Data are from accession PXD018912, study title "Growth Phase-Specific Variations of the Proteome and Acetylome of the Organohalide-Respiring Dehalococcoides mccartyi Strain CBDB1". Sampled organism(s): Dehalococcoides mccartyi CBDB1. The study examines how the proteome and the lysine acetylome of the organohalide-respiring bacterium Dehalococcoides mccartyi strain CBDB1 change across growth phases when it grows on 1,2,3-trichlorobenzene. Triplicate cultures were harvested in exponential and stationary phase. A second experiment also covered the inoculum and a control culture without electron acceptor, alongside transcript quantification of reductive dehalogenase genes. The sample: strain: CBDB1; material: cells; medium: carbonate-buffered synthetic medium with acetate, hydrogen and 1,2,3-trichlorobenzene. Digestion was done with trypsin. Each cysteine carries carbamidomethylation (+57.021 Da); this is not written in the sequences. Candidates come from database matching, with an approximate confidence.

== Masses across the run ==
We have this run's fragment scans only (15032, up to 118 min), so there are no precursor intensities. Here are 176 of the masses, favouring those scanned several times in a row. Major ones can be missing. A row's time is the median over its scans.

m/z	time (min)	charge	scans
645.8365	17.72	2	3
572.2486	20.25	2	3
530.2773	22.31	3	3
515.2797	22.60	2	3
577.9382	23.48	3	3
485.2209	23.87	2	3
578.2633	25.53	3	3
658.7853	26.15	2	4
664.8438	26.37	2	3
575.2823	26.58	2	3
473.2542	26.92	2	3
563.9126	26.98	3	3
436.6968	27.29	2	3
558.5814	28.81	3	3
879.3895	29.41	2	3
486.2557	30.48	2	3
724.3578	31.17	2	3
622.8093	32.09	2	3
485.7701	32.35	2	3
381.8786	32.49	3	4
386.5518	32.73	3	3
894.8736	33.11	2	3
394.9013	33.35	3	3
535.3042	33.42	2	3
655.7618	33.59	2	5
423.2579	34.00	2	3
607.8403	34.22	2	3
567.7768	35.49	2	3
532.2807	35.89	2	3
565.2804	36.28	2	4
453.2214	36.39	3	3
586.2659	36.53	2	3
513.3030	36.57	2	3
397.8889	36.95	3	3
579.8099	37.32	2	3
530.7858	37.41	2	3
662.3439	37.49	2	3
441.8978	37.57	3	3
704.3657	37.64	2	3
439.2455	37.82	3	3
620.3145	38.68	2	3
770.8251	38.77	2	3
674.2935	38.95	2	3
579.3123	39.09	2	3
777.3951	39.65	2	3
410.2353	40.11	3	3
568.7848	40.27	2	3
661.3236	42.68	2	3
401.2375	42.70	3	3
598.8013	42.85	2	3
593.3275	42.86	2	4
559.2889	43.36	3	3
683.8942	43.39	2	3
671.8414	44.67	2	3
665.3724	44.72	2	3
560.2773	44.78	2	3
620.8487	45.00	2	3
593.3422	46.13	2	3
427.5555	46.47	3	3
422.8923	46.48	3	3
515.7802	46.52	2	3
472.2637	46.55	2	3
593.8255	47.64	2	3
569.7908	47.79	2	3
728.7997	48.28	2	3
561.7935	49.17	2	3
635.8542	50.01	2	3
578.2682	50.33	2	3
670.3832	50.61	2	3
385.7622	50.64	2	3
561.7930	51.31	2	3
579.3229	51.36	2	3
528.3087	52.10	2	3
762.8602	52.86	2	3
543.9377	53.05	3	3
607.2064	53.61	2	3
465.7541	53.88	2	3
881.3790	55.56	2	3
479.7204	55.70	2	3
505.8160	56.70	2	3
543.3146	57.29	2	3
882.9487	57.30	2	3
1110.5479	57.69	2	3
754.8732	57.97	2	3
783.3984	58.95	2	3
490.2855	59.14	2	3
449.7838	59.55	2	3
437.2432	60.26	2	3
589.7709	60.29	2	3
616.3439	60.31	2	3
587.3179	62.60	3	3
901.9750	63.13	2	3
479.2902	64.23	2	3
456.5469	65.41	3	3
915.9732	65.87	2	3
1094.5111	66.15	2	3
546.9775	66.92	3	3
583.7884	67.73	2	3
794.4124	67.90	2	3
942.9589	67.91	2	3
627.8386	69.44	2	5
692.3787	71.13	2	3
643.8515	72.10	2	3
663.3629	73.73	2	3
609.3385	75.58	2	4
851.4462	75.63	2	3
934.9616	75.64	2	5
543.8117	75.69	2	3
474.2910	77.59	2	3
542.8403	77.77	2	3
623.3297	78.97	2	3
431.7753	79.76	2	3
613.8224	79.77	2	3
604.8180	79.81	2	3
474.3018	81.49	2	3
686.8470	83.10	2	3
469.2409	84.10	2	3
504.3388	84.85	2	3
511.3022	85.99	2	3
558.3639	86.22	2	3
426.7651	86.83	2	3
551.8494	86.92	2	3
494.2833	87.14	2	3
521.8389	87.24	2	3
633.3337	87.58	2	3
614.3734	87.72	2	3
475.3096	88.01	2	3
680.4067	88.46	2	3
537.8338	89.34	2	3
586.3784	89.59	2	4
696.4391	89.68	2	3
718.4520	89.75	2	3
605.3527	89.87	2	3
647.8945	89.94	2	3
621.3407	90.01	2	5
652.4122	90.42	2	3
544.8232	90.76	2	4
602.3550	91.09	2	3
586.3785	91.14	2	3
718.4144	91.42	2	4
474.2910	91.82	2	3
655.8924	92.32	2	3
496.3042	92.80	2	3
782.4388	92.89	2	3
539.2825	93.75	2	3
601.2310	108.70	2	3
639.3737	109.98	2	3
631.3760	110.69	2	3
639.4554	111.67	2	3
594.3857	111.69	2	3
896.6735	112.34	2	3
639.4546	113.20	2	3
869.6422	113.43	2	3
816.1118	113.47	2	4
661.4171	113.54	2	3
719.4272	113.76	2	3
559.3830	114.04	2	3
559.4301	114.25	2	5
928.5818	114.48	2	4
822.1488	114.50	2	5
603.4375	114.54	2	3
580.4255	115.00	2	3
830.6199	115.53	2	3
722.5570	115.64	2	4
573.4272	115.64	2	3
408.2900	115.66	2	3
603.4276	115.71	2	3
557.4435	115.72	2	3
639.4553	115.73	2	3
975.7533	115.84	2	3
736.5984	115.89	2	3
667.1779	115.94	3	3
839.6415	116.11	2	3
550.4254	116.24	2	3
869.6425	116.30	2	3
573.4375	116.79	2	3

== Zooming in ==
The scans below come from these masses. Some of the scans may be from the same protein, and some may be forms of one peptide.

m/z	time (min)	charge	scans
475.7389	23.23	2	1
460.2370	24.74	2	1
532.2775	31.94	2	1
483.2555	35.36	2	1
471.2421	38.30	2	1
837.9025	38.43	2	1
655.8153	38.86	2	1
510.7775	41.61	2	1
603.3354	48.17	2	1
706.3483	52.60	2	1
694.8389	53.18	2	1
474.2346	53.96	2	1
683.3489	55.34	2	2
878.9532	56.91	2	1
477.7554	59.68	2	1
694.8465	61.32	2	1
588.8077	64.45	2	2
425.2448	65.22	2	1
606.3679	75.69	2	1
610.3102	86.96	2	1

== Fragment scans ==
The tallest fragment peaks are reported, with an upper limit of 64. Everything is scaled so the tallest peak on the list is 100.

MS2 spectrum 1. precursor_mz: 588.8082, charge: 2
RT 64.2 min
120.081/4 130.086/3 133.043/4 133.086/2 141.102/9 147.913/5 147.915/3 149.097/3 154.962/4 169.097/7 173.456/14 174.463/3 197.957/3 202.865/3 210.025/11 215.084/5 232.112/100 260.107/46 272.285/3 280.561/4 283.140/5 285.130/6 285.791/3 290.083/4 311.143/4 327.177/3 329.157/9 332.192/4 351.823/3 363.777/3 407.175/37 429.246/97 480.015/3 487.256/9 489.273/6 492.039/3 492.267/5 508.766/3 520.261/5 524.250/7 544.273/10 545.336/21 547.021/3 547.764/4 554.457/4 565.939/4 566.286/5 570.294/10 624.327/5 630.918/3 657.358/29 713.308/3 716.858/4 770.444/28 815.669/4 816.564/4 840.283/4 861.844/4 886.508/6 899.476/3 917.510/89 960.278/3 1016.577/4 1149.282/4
Annotation:
232.112: a2
429.246: y4
917.510: y8
260.107: b2
407.175: b3
657.358: y6
770.444: y7
544.273: y5
489.273: internal-FILD
492.267: a4
283.140: internal-PGQ
520.261: b4
133.043: a1
120.081: F immonium
1016.577: y9
332.192: y3
130.086: y1-17
Leading candidate: CVFILDPGQK (confident)
Source protein: Peroxiredoxin (cbdbA1669, A0A916KNC7)

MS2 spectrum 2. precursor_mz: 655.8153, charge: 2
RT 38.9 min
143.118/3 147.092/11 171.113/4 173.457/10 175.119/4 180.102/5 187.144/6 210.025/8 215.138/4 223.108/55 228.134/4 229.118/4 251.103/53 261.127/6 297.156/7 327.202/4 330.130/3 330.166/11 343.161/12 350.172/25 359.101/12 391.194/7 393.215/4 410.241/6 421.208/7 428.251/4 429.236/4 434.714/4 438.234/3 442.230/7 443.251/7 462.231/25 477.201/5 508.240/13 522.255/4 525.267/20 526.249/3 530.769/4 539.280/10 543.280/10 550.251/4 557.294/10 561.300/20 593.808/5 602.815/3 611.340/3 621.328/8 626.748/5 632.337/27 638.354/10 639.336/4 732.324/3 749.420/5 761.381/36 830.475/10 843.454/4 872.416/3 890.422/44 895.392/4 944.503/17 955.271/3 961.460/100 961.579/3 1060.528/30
Annotation:
961.460: y9
223.108: a2
251.103: b2
890.422: y8
761.381: y7
1060.528: y10
632.337: y6
462.231: y4
350.172: b3
561.300: y5
421.208: b4
391.194: y3
171.113: internal-VA
530.769: y10^2+
175.119: y1
550.251: b5
393.215: a4
522.255: y10-17^2+
330.130: internal-AEE
872.416: y8-18
732.324: b7-18
143.118: internal-VA-28
Leading candidate: SYVAEEAVASER (confident)
Source protein: PyrK family protein (cbdbA45, A0A916KLI5)

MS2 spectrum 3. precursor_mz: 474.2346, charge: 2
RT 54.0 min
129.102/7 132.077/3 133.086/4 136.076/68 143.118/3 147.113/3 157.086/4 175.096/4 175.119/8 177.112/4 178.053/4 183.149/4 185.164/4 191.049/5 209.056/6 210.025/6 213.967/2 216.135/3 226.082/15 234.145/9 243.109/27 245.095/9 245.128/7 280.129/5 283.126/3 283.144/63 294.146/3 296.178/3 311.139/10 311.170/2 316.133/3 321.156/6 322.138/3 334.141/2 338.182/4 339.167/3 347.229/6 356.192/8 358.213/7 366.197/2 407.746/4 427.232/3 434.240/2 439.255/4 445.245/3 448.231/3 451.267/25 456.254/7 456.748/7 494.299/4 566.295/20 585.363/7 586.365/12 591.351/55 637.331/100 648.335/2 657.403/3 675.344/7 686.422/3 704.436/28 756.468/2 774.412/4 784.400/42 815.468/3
Annotation:
637.331: y5
136.076: Y immonium
283.144: a2
784.400: y6
451.267: y3
566.295: y4
311.139: b2
175.119: y1
321.156: y2-17
338.182: y2
334.141: internal-FAD
434.240: y3-17
Leading candidate: YFADIYR (confident)
Source protein: ABC transporter, ATP-binding protein (cbdbA1289, A0A916KMZ5)
Likely interfering peptide: NQLPFISK/2 at m/z 473.77, with y1 147.113, y2 234.145, b2 243.109, y3 347.229, b3 356.192, y4 494.299, y5 591.351, y6 704.436

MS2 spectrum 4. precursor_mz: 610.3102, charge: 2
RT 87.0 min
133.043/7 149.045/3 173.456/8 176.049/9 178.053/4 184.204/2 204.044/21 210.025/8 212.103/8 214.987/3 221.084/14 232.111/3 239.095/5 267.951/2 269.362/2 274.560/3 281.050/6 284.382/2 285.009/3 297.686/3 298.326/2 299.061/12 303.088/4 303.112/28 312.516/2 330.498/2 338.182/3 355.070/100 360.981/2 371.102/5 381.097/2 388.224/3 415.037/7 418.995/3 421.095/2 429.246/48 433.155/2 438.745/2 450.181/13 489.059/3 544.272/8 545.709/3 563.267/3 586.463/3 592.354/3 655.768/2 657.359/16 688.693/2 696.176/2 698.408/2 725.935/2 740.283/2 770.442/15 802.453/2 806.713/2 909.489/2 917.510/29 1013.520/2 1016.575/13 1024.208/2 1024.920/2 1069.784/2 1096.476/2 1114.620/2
Against scan 1, the neutral mass is about 43.00 Da heavier. Recurring here: scan 1's y4, y5, y6, y7, y8 and y9. Shifted by that mass: scan 1's b2 to 303.112, b3 to 450.181, b4 to 563.267.
Annotation:
429.246: y4
917.510: y8
303.112: b2
204.044: b1
657.359: y6
770.442: y7
1016.575: y9
450.181: b3
176.049: a1
544.272: y5
133.043: C(cam) immonium
563.267: b4
Leading candidate: (carb)-CVFILDPGQK (probable)
Source protein: Peroxiredoxin (cbdbA1669, A0A916KNC7)

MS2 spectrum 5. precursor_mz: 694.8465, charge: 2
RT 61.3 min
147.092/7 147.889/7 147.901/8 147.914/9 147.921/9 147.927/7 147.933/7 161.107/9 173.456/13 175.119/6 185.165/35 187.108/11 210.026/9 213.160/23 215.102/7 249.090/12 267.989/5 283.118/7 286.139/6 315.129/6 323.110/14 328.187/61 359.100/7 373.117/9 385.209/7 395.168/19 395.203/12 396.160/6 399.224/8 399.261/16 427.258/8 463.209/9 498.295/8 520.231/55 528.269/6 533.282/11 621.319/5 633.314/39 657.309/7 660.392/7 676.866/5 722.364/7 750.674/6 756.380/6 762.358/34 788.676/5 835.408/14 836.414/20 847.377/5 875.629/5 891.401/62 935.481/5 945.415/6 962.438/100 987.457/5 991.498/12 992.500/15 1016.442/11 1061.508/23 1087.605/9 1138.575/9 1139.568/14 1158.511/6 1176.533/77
Annotation:
962.438: y8
1176.533: y10
891.401: y7
328.187: b3
520.231: y4
633.314: y5
185.165: a2
762.358: y6
213.160: b2
1061.508: y9
399.261: a4
187.108: internal-DV-28
463.209: y3
427.258: b4
399.224: internal-LDVA
498.295: b5
215.102: internal-DV
945.415: y8-17
175.119: y1
756.380: b7
286.139: internal-DVA
Leading candidate: VLDVAEELGCQR (likely); else VIDVAEELGCQR (unlikely)
Source protein: PAC2 family protein (cbdbA867, A0A916NV00)
Likely interfering peptide: M(ox)TFGVNTSPFGGR/2 at m/z 693.83, with b2 249.090, b3 396.160, y5 533.282, y8 835.408, y10 991.498

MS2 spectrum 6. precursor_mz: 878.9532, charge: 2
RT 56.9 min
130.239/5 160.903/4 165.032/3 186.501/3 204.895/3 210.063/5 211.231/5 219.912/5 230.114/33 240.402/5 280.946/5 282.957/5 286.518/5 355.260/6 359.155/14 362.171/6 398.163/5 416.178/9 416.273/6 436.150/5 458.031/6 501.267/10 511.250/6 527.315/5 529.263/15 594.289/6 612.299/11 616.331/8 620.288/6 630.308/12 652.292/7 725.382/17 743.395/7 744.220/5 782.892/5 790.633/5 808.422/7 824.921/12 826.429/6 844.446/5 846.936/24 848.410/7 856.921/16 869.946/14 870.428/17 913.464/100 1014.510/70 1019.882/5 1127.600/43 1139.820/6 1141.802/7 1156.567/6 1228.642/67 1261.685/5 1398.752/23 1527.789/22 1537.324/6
Annotation:
913.464: y9
1014.510: y10
1228.642: y12
1127.600: y11
230.114: b2
1398.752: y14
1527.789: y15
725.382: b7-18
529.263: b5
869.946: prec-18^2+
359.155: b3
630.308: b6
612.299: b6-18
501.267: a5
416.178: b4
616.331: y6
743.395: b7
511.250: b5-18
826.429: b8-18
844.446: b8
398.163: b4-18
Leading candidate: TQEGLTLTPAEGVDTPK (confident)
Source protein: ABC transporter, ATP-binding protein (cbdbA1289, A0A916KMZ5)

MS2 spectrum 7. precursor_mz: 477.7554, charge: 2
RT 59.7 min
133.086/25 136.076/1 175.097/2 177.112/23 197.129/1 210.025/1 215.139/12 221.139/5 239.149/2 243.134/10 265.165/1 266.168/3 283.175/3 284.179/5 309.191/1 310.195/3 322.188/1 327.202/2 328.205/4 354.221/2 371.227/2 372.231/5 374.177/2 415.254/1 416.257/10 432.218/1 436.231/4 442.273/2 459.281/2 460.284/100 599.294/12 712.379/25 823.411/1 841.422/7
Annotation:
712.379: y5
599.294: y4
215.139: a2
243.134: b2
841.422: y6
436.231: y3
823.411: y6-18
136.076: Y immonium
322.188: y2
Leading candidate: LEIYNFR (confident)
Source protein: tRNA (guanine-N(1)-)-methyltransferase (trmD, Q3ZZA6)

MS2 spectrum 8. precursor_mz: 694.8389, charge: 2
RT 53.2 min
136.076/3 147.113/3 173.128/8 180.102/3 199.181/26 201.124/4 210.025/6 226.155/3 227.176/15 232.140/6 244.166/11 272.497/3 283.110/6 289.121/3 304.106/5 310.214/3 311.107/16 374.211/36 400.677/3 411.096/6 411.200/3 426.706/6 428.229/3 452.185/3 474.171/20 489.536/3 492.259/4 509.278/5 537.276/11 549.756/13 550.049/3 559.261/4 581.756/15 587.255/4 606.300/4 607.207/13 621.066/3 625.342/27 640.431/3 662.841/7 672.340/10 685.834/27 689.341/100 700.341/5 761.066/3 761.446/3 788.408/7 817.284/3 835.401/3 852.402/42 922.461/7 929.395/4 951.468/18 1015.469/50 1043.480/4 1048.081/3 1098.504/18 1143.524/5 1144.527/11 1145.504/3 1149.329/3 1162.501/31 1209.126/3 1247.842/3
Annotation:
689.341: y6
1015.469: y8
852.402: y7
374.211: b3
1162.501: y9
625.342: y6-64
685.834: prec-18^2+
199.181: a2
474.171: internal-M(ox)YY
1098.504: y9-64
951.468: y8-64
311.107: internal-M(ox)Y
227.176: b2
581.756: y9^2+
549.756: y9-64^2+
537.276: b4
672.340: a5
788.408: y7-64
662.841: prec-64^2+
283.110: internal-M(ox)Y-28
232.140: y2
426.706: y7^2+
700.341: b5
509.278: a4
587.255: internal-IM(ox)YY
136.076: Y immonium
310.214: b3-64
428.229: y4-17
Leading candidate: LIM(ox)YYPM(ox)NVGR (confident)
Source protein: Peroxiredoxin (cbdbA1669, A0A916KNC7)

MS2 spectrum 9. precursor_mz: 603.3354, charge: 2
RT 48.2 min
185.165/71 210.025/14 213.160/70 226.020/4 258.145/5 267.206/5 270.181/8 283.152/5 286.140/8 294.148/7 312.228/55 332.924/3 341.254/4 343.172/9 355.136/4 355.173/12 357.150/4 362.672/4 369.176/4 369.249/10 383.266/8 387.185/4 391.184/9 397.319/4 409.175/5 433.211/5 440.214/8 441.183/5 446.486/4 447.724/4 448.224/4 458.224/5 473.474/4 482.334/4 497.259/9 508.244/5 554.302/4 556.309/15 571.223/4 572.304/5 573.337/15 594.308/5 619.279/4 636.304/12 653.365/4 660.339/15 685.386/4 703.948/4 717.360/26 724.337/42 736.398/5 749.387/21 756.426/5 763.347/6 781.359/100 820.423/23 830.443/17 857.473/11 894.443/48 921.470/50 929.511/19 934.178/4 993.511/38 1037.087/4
Annotation:
781.359: y7
185.165: a2
213.160: b2
312.228: b3
894.443: y8
724.337: y6
993.511: y9
717.360: y7-64
929.511: y9-64
830.443: y8-64
660.339: y6-64
391.184: y7^2+
497.259: y9^2+
270.181: internal-VIG
383.266: internal-IVIG
294.148: y2
763.347: y7-18
441.183: y3
448.224: y8^2+ M+1
482.334: b5
447.724: y8^2+
362.672: y6^2+
Leading candidate: VIVIGPSVM(ox)M(ox)K (confident)
Source protein: PyrK family protein (cbdbA45, A0A916KLI5)
Likely interfering peptide: DGITAIQVDM(ox)K/2 at m/z 603.81, with b3 286.140, b4 387.185, y3 409.175, b5 458.224, y4 508.244, y5 636.304, y6 749.387, y7 820.423, y8 921.470

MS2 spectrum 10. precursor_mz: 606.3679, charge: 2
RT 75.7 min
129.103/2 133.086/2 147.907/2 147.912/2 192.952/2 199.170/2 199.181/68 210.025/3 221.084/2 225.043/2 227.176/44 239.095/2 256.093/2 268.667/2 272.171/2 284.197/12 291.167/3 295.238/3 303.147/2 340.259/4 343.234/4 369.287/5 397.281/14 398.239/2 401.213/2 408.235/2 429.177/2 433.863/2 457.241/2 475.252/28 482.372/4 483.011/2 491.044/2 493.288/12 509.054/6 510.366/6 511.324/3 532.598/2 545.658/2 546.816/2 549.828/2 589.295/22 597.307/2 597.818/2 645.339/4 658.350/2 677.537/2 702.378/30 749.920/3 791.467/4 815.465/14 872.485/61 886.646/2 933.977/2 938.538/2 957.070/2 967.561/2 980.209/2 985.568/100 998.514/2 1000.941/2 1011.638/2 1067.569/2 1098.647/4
Annotation:
985.568: y10
199.181: a2
872.485: y9
227.176: b2
702.378: y7
475.252: y5
589.295: y6
397.281: b4
815.465: y8
493.288: y10^2+
284.197: internal-ILG
510.366: b5
369.287: a4
1098.647: y11
482.372: a5
340.259: b3
291.167: y3
408.235: y8^2+
398.239: internal-GLLN
549.828: y11^2+
967.561: y10-18
129.103: y1-18
457.241: y5-18
Leading candidate: IILGLLNPSSGK (probable)
Source protein: ABC transporter, ATP-binding protein (cbdbA1289, A0A916KMZ5)

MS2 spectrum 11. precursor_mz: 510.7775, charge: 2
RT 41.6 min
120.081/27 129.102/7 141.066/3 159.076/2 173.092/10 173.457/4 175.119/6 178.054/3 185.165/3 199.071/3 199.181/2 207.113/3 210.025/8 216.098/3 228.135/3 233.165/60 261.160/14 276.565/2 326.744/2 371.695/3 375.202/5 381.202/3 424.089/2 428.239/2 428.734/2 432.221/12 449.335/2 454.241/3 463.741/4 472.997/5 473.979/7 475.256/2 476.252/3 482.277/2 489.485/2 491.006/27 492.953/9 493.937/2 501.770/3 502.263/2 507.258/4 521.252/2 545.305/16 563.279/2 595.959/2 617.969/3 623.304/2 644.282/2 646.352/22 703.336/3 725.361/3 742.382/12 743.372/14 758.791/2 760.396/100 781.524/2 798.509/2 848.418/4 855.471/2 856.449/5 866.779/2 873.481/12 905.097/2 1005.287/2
Annotation:
760.396: y6
233.165: a2
120.081: F immonium
646.352: y5
545.305: y4
261.160: b2
743.372: y6-17
873.481: y7
432.221: y3
742.382: y6-18
175.119: y1
375.202: b3
856.449: y7-17
371.695: y6-18^2+
216.098: internal-NT
228.135: internal-LN
501.770: prec-18^2+
476.252: b4
428.239: y7-18^2+
502.263: prec-17^2+
855.471: y7-18
428.734: y7-17^2+
Leading candidate: FLNTIQER (confident)
Source protein: PAC2 family protein (cbdbA867, A0A916NV00)

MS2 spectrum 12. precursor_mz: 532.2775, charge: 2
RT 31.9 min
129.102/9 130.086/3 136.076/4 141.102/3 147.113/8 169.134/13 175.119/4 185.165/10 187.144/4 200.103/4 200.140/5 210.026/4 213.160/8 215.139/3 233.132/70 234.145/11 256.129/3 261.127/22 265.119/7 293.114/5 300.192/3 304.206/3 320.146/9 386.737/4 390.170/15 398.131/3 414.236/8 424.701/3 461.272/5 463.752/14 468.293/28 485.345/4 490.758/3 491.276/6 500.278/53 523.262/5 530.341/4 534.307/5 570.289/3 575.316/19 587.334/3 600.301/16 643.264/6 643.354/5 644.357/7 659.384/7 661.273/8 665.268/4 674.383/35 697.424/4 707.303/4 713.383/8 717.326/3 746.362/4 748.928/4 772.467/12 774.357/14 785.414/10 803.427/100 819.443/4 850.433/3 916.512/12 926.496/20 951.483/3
Annotation:
803.427: y7
233.132: a2
500.278: prec-64^2+
674.383: y6
261.127: b2
575.316: y5
390.170: b3
916.512: y8
234.145: y2
785.414: y7-18
129.102: y1-18
147.113: y1
461.272: y4
130.086: y1-17
717.326: b6
Leading candidate: M(ox)IEVNNLSK (confident)
Source protein: ABC transporter, ATP-binding protein (cbdbA1289, A0A916KMZ5)

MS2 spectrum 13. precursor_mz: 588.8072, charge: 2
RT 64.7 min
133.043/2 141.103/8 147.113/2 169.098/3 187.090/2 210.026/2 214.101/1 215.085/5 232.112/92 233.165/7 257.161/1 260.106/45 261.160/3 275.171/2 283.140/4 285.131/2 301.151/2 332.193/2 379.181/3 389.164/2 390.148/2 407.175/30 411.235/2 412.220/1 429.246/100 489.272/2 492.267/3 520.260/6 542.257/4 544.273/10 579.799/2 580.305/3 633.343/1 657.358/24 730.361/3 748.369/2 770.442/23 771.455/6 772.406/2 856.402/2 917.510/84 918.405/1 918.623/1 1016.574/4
Same precursor as scan 1. The peaks in common include scan 1's b4, y3, y4, y5, y6, y7, y8 and y9.
Annotation:
429.246: y4
232.112: a2
917.510: y8
260.106: b2
407.175: b3
657.358: y6
770.442: y7
544.273: y5
233.165: internal-FI-28
520.260: b4
283.140: internal-PGQ
1016.574: y9
379.181: a3
492.267: a4
580.305: prec-18^2+ M+1
261.160: internal-FI
730.361: b6-18
489.272: internal-FILD
133.043: a1
579.799: prec-18^2+
411.235: y4-18
748.369: b6
332.193: y3
147.113: y1
389.164: b3-18
275.171: y2
412.220: y4-17
633.343: b5
257.161: y2-18
Leading candidate: CVFILDPGQK (confident)
Source protein: Peroxiredoxin (cbdbA1669, A0A916KNC7)

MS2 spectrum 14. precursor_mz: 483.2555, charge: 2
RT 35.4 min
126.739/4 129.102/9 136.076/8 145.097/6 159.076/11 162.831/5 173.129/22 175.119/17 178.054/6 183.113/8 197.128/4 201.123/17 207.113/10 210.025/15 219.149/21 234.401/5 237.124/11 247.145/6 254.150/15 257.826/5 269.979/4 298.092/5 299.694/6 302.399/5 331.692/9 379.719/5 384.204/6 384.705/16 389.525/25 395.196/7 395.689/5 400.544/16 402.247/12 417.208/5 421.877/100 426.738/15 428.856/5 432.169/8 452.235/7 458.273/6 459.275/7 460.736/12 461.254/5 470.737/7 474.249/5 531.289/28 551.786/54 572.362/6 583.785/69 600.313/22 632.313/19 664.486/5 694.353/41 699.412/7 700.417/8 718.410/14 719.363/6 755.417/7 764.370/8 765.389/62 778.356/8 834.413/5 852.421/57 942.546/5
Annotation:
765.389: y6
852.421: y7
694.353: y5
531.289: y4
173.129: a2
201.123: b2
175.119: y1
254.150: b3-18
402.247: y3
136.076: Y immonium
183.113: b2-18
834.413: y7-18
474.249: prec-18^2+
Leading candidate: LSAYENLR (confident)
Source protein: ABC transporter, ATP-binding protein (cbdbA1289, A0A916KMZ5)

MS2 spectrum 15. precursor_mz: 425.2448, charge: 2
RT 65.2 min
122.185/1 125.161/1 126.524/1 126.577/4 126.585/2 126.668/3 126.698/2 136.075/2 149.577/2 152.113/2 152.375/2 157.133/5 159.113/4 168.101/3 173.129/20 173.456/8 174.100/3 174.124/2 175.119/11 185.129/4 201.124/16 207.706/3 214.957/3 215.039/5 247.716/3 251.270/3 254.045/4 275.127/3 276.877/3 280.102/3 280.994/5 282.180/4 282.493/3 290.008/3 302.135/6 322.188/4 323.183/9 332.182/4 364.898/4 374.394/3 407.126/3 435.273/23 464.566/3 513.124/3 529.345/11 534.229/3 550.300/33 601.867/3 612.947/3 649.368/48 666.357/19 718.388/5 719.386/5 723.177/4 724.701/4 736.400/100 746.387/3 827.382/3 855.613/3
Annotation:
736.400: y6
649.368: y5
550.300: y4
435.273: y3
173.129: a2
201.124: b2
175.119: y1
302.135: internal-SVD
718.388: y6-18
282.180: b3-18
322.188: y2
Leading candidate: ISVDLFR (confident)
Source protein: PAC2 family protein (cbdbA867, A0A916NV00)

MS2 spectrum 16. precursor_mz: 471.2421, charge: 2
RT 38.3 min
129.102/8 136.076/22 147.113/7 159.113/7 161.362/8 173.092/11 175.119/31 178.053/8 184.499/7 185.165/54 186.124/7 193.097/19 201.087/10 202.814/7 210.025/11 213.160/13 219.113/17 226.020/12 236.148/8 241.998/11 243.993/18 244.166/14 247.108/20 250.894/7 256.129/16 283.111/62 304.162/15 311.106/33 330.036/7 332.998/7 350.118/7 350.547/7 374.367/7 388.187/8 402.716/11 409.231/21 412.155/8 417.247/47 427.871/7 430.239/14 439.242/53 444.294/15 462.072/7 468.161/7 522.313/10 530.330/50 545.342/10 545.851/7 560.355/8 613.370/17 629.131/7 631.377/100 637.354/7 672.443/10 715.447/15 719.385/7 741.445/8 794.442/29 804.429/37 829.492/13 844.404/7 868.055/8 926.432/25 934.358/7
Annotation:
631.377: y5
283.111: a2
439.242: prec-64^2+
530.330: y4
417.247: y3
311.106: b2
175.119: y1
794.442: y6
136.076: Y immonium
247.108: b2-64
613.370: y5-18
304.162: y2
412.155: b3
Leading candidate: M(ox)YTIIER (confident)
Source protein: PyrK family protein (cbdbA45, A0A916KLI5)

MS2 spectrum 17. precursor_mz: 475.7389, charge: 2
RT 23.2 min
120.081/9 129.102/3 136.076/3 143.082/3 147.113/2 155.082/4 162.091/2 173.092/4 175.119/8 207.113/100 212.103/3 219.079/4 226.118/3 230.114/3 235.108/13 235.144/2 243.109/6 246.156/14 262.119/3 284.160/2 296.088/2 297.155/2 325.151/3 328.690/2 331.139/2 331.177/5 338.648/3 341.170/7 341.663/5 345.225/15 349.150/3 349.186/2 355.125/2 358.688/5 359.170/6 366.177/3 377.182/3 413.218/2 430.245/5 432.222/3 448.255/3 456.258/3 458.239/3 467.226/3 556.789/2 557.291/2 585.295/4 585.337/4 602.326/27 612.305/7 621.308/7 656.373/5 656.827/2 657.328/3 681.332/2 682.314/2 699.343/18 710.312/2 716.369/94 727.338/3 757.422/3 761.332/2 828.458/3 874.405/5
Annotation:
207.113: a2
716.369: y6
602.326: y5
699.343: y6-17
345.225: y3
246.156: y2
235.108: b2
120.081: F immonium
175.119: y1
243.109: internal-NQ
358.688: y6^2+
585.295: y5-17
467.226: prec-17^2+
349.150: b3
432.222: y7^2+
262.119: internal-FN
456.258: y4-18
331.139: b3-18
Leading candidate: SFNQEVAR (confident)
Source protein: tRNA (guanine-N(1)-)-methyltransferase (trmD, Q3ZZA6)

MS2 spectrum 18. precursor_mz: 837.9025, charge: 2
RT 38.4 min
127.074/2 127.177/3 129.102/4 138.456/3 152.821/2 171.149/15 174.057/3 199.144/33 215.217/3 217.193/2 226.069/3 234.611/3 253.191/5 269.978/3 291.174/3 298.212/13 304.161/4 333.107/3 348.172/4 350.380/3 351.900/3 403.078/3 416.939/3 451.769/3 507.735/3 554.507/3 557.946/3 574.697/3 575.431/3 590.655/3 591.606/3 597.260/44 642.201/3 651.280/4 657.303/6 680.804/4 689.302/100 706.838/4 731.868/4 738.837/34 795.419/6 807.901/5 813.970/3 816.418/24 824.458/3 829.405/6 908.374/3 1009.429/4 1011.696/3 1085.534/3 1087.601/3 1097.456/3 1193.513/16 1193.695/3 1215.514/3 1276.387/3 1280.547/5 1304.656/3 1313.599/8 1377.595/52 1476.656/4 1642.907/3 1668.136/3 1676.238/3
Annotation:
689.302: y12^2+
1377.595: y12
597.260: y10^2+
738.837: y13^2+
199.144: b2
1193.513: y10
171.149: a2
298.212: b3
1313.599: y12-64
657.303: y12-64^2+
1280.547: y11
706.838: y13-64^2+
651.280: y5
1476.656: y13
304.161: y2
1009.429: y8
908.374: y7
Leading candidate: VVVPSPSTQEM(ox)AEER (confident)
Source protein: Peroxiredoxin (cbdbA1669, A0A916KNC7)

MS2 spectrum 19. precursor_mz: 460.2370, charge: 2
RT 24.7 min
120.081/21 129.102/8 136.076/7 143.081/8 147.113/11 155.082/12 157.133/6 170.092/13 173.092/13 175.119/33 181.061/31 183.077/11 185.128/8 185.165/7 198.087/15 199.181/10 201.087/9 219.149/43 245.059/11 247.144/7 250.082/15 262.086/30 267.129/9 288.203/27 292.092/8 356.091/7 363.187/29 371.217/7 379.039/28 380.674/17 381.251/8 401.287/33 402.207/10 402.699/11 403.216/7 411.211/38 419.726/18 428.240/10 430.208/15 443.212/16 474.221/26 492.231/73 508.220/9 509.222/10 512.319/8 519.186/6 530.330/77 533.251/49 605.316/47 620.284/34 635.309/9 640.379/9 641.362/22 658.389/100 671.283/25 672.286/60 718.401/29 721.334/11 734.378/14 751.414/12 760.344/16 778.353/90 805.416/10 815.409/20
Annotation:
658.389: y5
530.330: y4
175.119: y1
401.287: y3
262.086: b2
288.203: y2
641.362: y5-17
198.087: b2-64
245.059: b2-17
805.416: y6
428.240: prec-64^2+
640.379: y5-18
512.319: y4-18
403.216: y6^2+
371.217: y6-64^2+
519.186: b4
Leading candidate: NM(ox)QEILR (confident)
Source protein: Peroxiredoxin (cbdbA1669, A0A916KNC7)

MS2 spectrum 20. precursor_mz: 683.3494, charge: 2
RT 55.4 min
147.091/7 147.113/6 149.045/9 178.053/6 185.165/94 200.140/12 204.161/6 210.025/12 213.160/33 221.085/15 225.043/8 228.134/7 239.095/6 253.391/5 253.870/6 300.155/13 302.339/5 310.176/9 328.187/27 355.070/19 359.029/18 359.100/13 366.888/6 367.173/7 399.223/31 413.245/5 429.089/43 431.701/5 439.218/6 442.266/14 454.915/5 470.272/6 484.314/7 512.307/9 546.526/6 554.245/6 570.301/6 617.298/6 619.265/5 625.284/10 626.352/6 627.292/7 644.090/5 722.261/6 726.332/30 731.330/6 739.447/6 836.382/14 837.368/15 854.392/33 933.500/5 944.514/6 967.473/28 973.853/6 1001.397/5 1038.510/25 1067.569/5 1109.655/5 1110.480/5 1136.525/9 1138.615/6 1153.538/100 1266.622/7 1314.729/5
Annotation:
1153.538: y10
185.165: a2
854.392: y7
213.160: b2
399.223: b4
726.332: y6
967.473: y8
328.187: b3
1038.510: y9
837.368: y7-17
836.382: y7-18
300.155: internal-IDA
625.284: y5
310.176: y2
512.307: b5
1266.622: y11
484.314: a5
439.218: y3
147.113: y1
554.245: y4
Leading candidate: VIDALQTADEYK (confident)
Source protein: Peroxiredoxin (cbdbA1669, A0A916KNC7)

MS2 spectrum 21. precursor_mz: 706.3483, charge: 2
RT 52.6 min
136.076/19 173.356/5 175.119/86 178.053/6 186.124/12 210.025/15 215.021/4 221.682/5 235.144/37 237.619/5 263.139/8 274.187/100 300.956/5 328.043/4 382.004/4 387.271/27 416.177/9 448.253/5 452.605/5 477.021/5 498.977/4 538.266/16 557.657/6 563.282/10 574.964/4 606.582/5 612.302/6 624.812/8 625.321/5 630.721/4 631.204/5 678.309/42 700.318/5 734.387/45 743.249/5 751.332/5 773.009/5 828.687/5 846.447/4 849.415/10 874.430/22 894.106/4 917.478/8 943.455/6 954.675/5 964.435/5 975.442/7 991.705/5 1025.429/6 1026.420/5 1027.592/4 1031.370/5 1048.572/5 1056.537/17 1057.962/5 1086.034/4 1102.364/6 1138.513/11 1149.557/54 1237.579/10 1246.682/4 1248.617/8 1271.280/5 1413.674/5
Annotation: none made
Leading candidate: unknown

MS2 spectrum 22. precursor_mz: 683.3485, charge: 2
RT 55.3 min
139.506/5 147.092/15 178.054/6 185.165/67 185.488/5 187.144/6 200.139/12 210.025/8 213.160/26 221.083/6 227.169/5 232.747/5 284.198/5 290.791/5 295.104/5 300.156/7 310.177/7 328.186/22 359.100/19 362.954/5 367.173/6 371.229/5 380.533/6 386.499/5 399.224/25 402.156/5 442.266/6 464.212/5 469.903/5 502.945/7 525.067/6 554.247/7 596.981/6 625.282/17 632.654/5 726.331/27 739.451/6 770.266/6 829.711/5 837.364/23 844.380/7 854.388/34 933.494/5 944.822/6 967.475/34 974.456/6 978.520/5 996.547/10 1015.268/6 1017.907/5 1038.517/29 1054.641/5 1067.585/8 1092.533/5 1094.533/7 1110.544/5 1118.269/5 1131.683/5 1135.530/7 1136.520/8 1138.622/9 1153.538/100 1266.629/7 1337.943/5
Same precursor as scan 20 and at about the same time. Shared peaks include that scan's y4, y5, y6, y7, y8, y9, y10 and y11.
Annotation:
1153.538: y10
185.165: a2
967.475: y8
854.388: y7
1038.517: y9
726.331: y6
213.160: b2
399.224: b4
837.364: y7-17
328.186: b3
625.282: y5
1136.520: y10-17
300.156: internal-IDA
554.247: y4
310.177: y2
1135.530: y10-18
1266.629: y11
371.229: a4
Leading candidate: VIDALQTADEYK (confident)
Source protein: Peroxiredoxin (cbdbA1669, A0A916KNC7)

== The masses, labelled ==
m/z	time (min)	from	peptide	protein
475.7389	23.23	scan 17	SFNQEVAR	trmD
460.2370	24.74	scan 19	NM(ox)QEILR	Peroxiredoxin (A0A916KNC7)
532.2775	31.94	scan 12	M(ox)IEVNNLSK	ABC transporter, ATP-binding protein (A0A916KMZ5)
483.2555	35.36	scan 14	LSAYENLR	ABC transporter, ATP-binding protein (A0A916KMZ5)
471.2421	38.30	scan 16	M(ox)YTIIER	cbdbA45
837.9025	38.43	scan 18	VVVPSPSTQEM(ox)AEER	Peroxiredoxin (A0A916KNC7)
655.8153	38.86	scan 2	SYVAEEAVASER	cbdbA45
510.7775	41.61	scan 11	FLNTIQER	cbdbA867
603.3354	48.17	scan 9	VIVIGPSVM(ox)M(ox)K	cbdbA45
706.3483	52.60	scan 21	no label	-
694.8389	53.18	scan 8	LIM(ox)YYPM(ox)NVGR	Peroxiredoxin (A0A916KNC7)
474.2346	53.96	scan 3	YFADIYR	ABC transporter, ATP-binding protein (A0A916KMZ5)
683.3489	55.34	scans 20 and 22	VIDALQTADEYK	Peroxiredoxin (A0A916KNC7)
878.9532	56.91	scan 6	TQEGLTLTPAEGVDTPK	ABC transporter, ATP-binding protein (A0A916KMZ5)
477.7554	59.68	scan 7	LEIYNFR	trmD
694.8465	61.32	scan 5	VLDVAEELGCQR (I or L uncertain)	cbdbA867
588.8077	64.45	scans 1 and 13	CVFILDPGQK	Peroxiredoxin (A0A916KNC7)
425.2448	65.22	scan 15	ISVDLFR	cbdbA867
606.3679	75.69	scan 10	IILGLLNPSSGK	ABC transporter, ATP-binding protein (A0A916KMZ5)
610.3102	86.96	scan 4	(carb)-CVFILDPGQK	Peroxiredoxin (A0A916KNC7)

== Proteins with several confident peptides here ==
- Scans 1, 4, 8, 13, 18, 19, 20 and 22: 5 peptides of Peroxiredoxin (cbdbA1669, A0A916KNC7). These scans cover residues 128-137, 140-169 and 182-196 of its 213 residues.
- Scans 2, 9 and 16: 3 peptides of PyrK family protein (cbdbA45, A0A916KLI5). These scans cover residues 1-7, 184-194 and 259-270 of its 282 residues.
- Scans 3, 6, 10, 12 and 14: 5 peptides of ABC transporter, ATP-binding protein (cbdbA1289, A0A916KMZ5). These scans cover residues 1-9, 46-57, 88-102 and 255-271 of its 306 residues.
- Scans 5, 11 and 15: 3 peptides of PAC2 family protein (cbdbA867, A0A916NV00). These scans cover residues 113-124, 152-159 and 230-236 of its 302 residues.
- Scans 7 and 17: 2 peptides of tRNA (guanine-N(1)-)-methyltransferase (trmD, Q3ZZA6). These scans cover residues 33-39 and 93-100 of its 248 residues.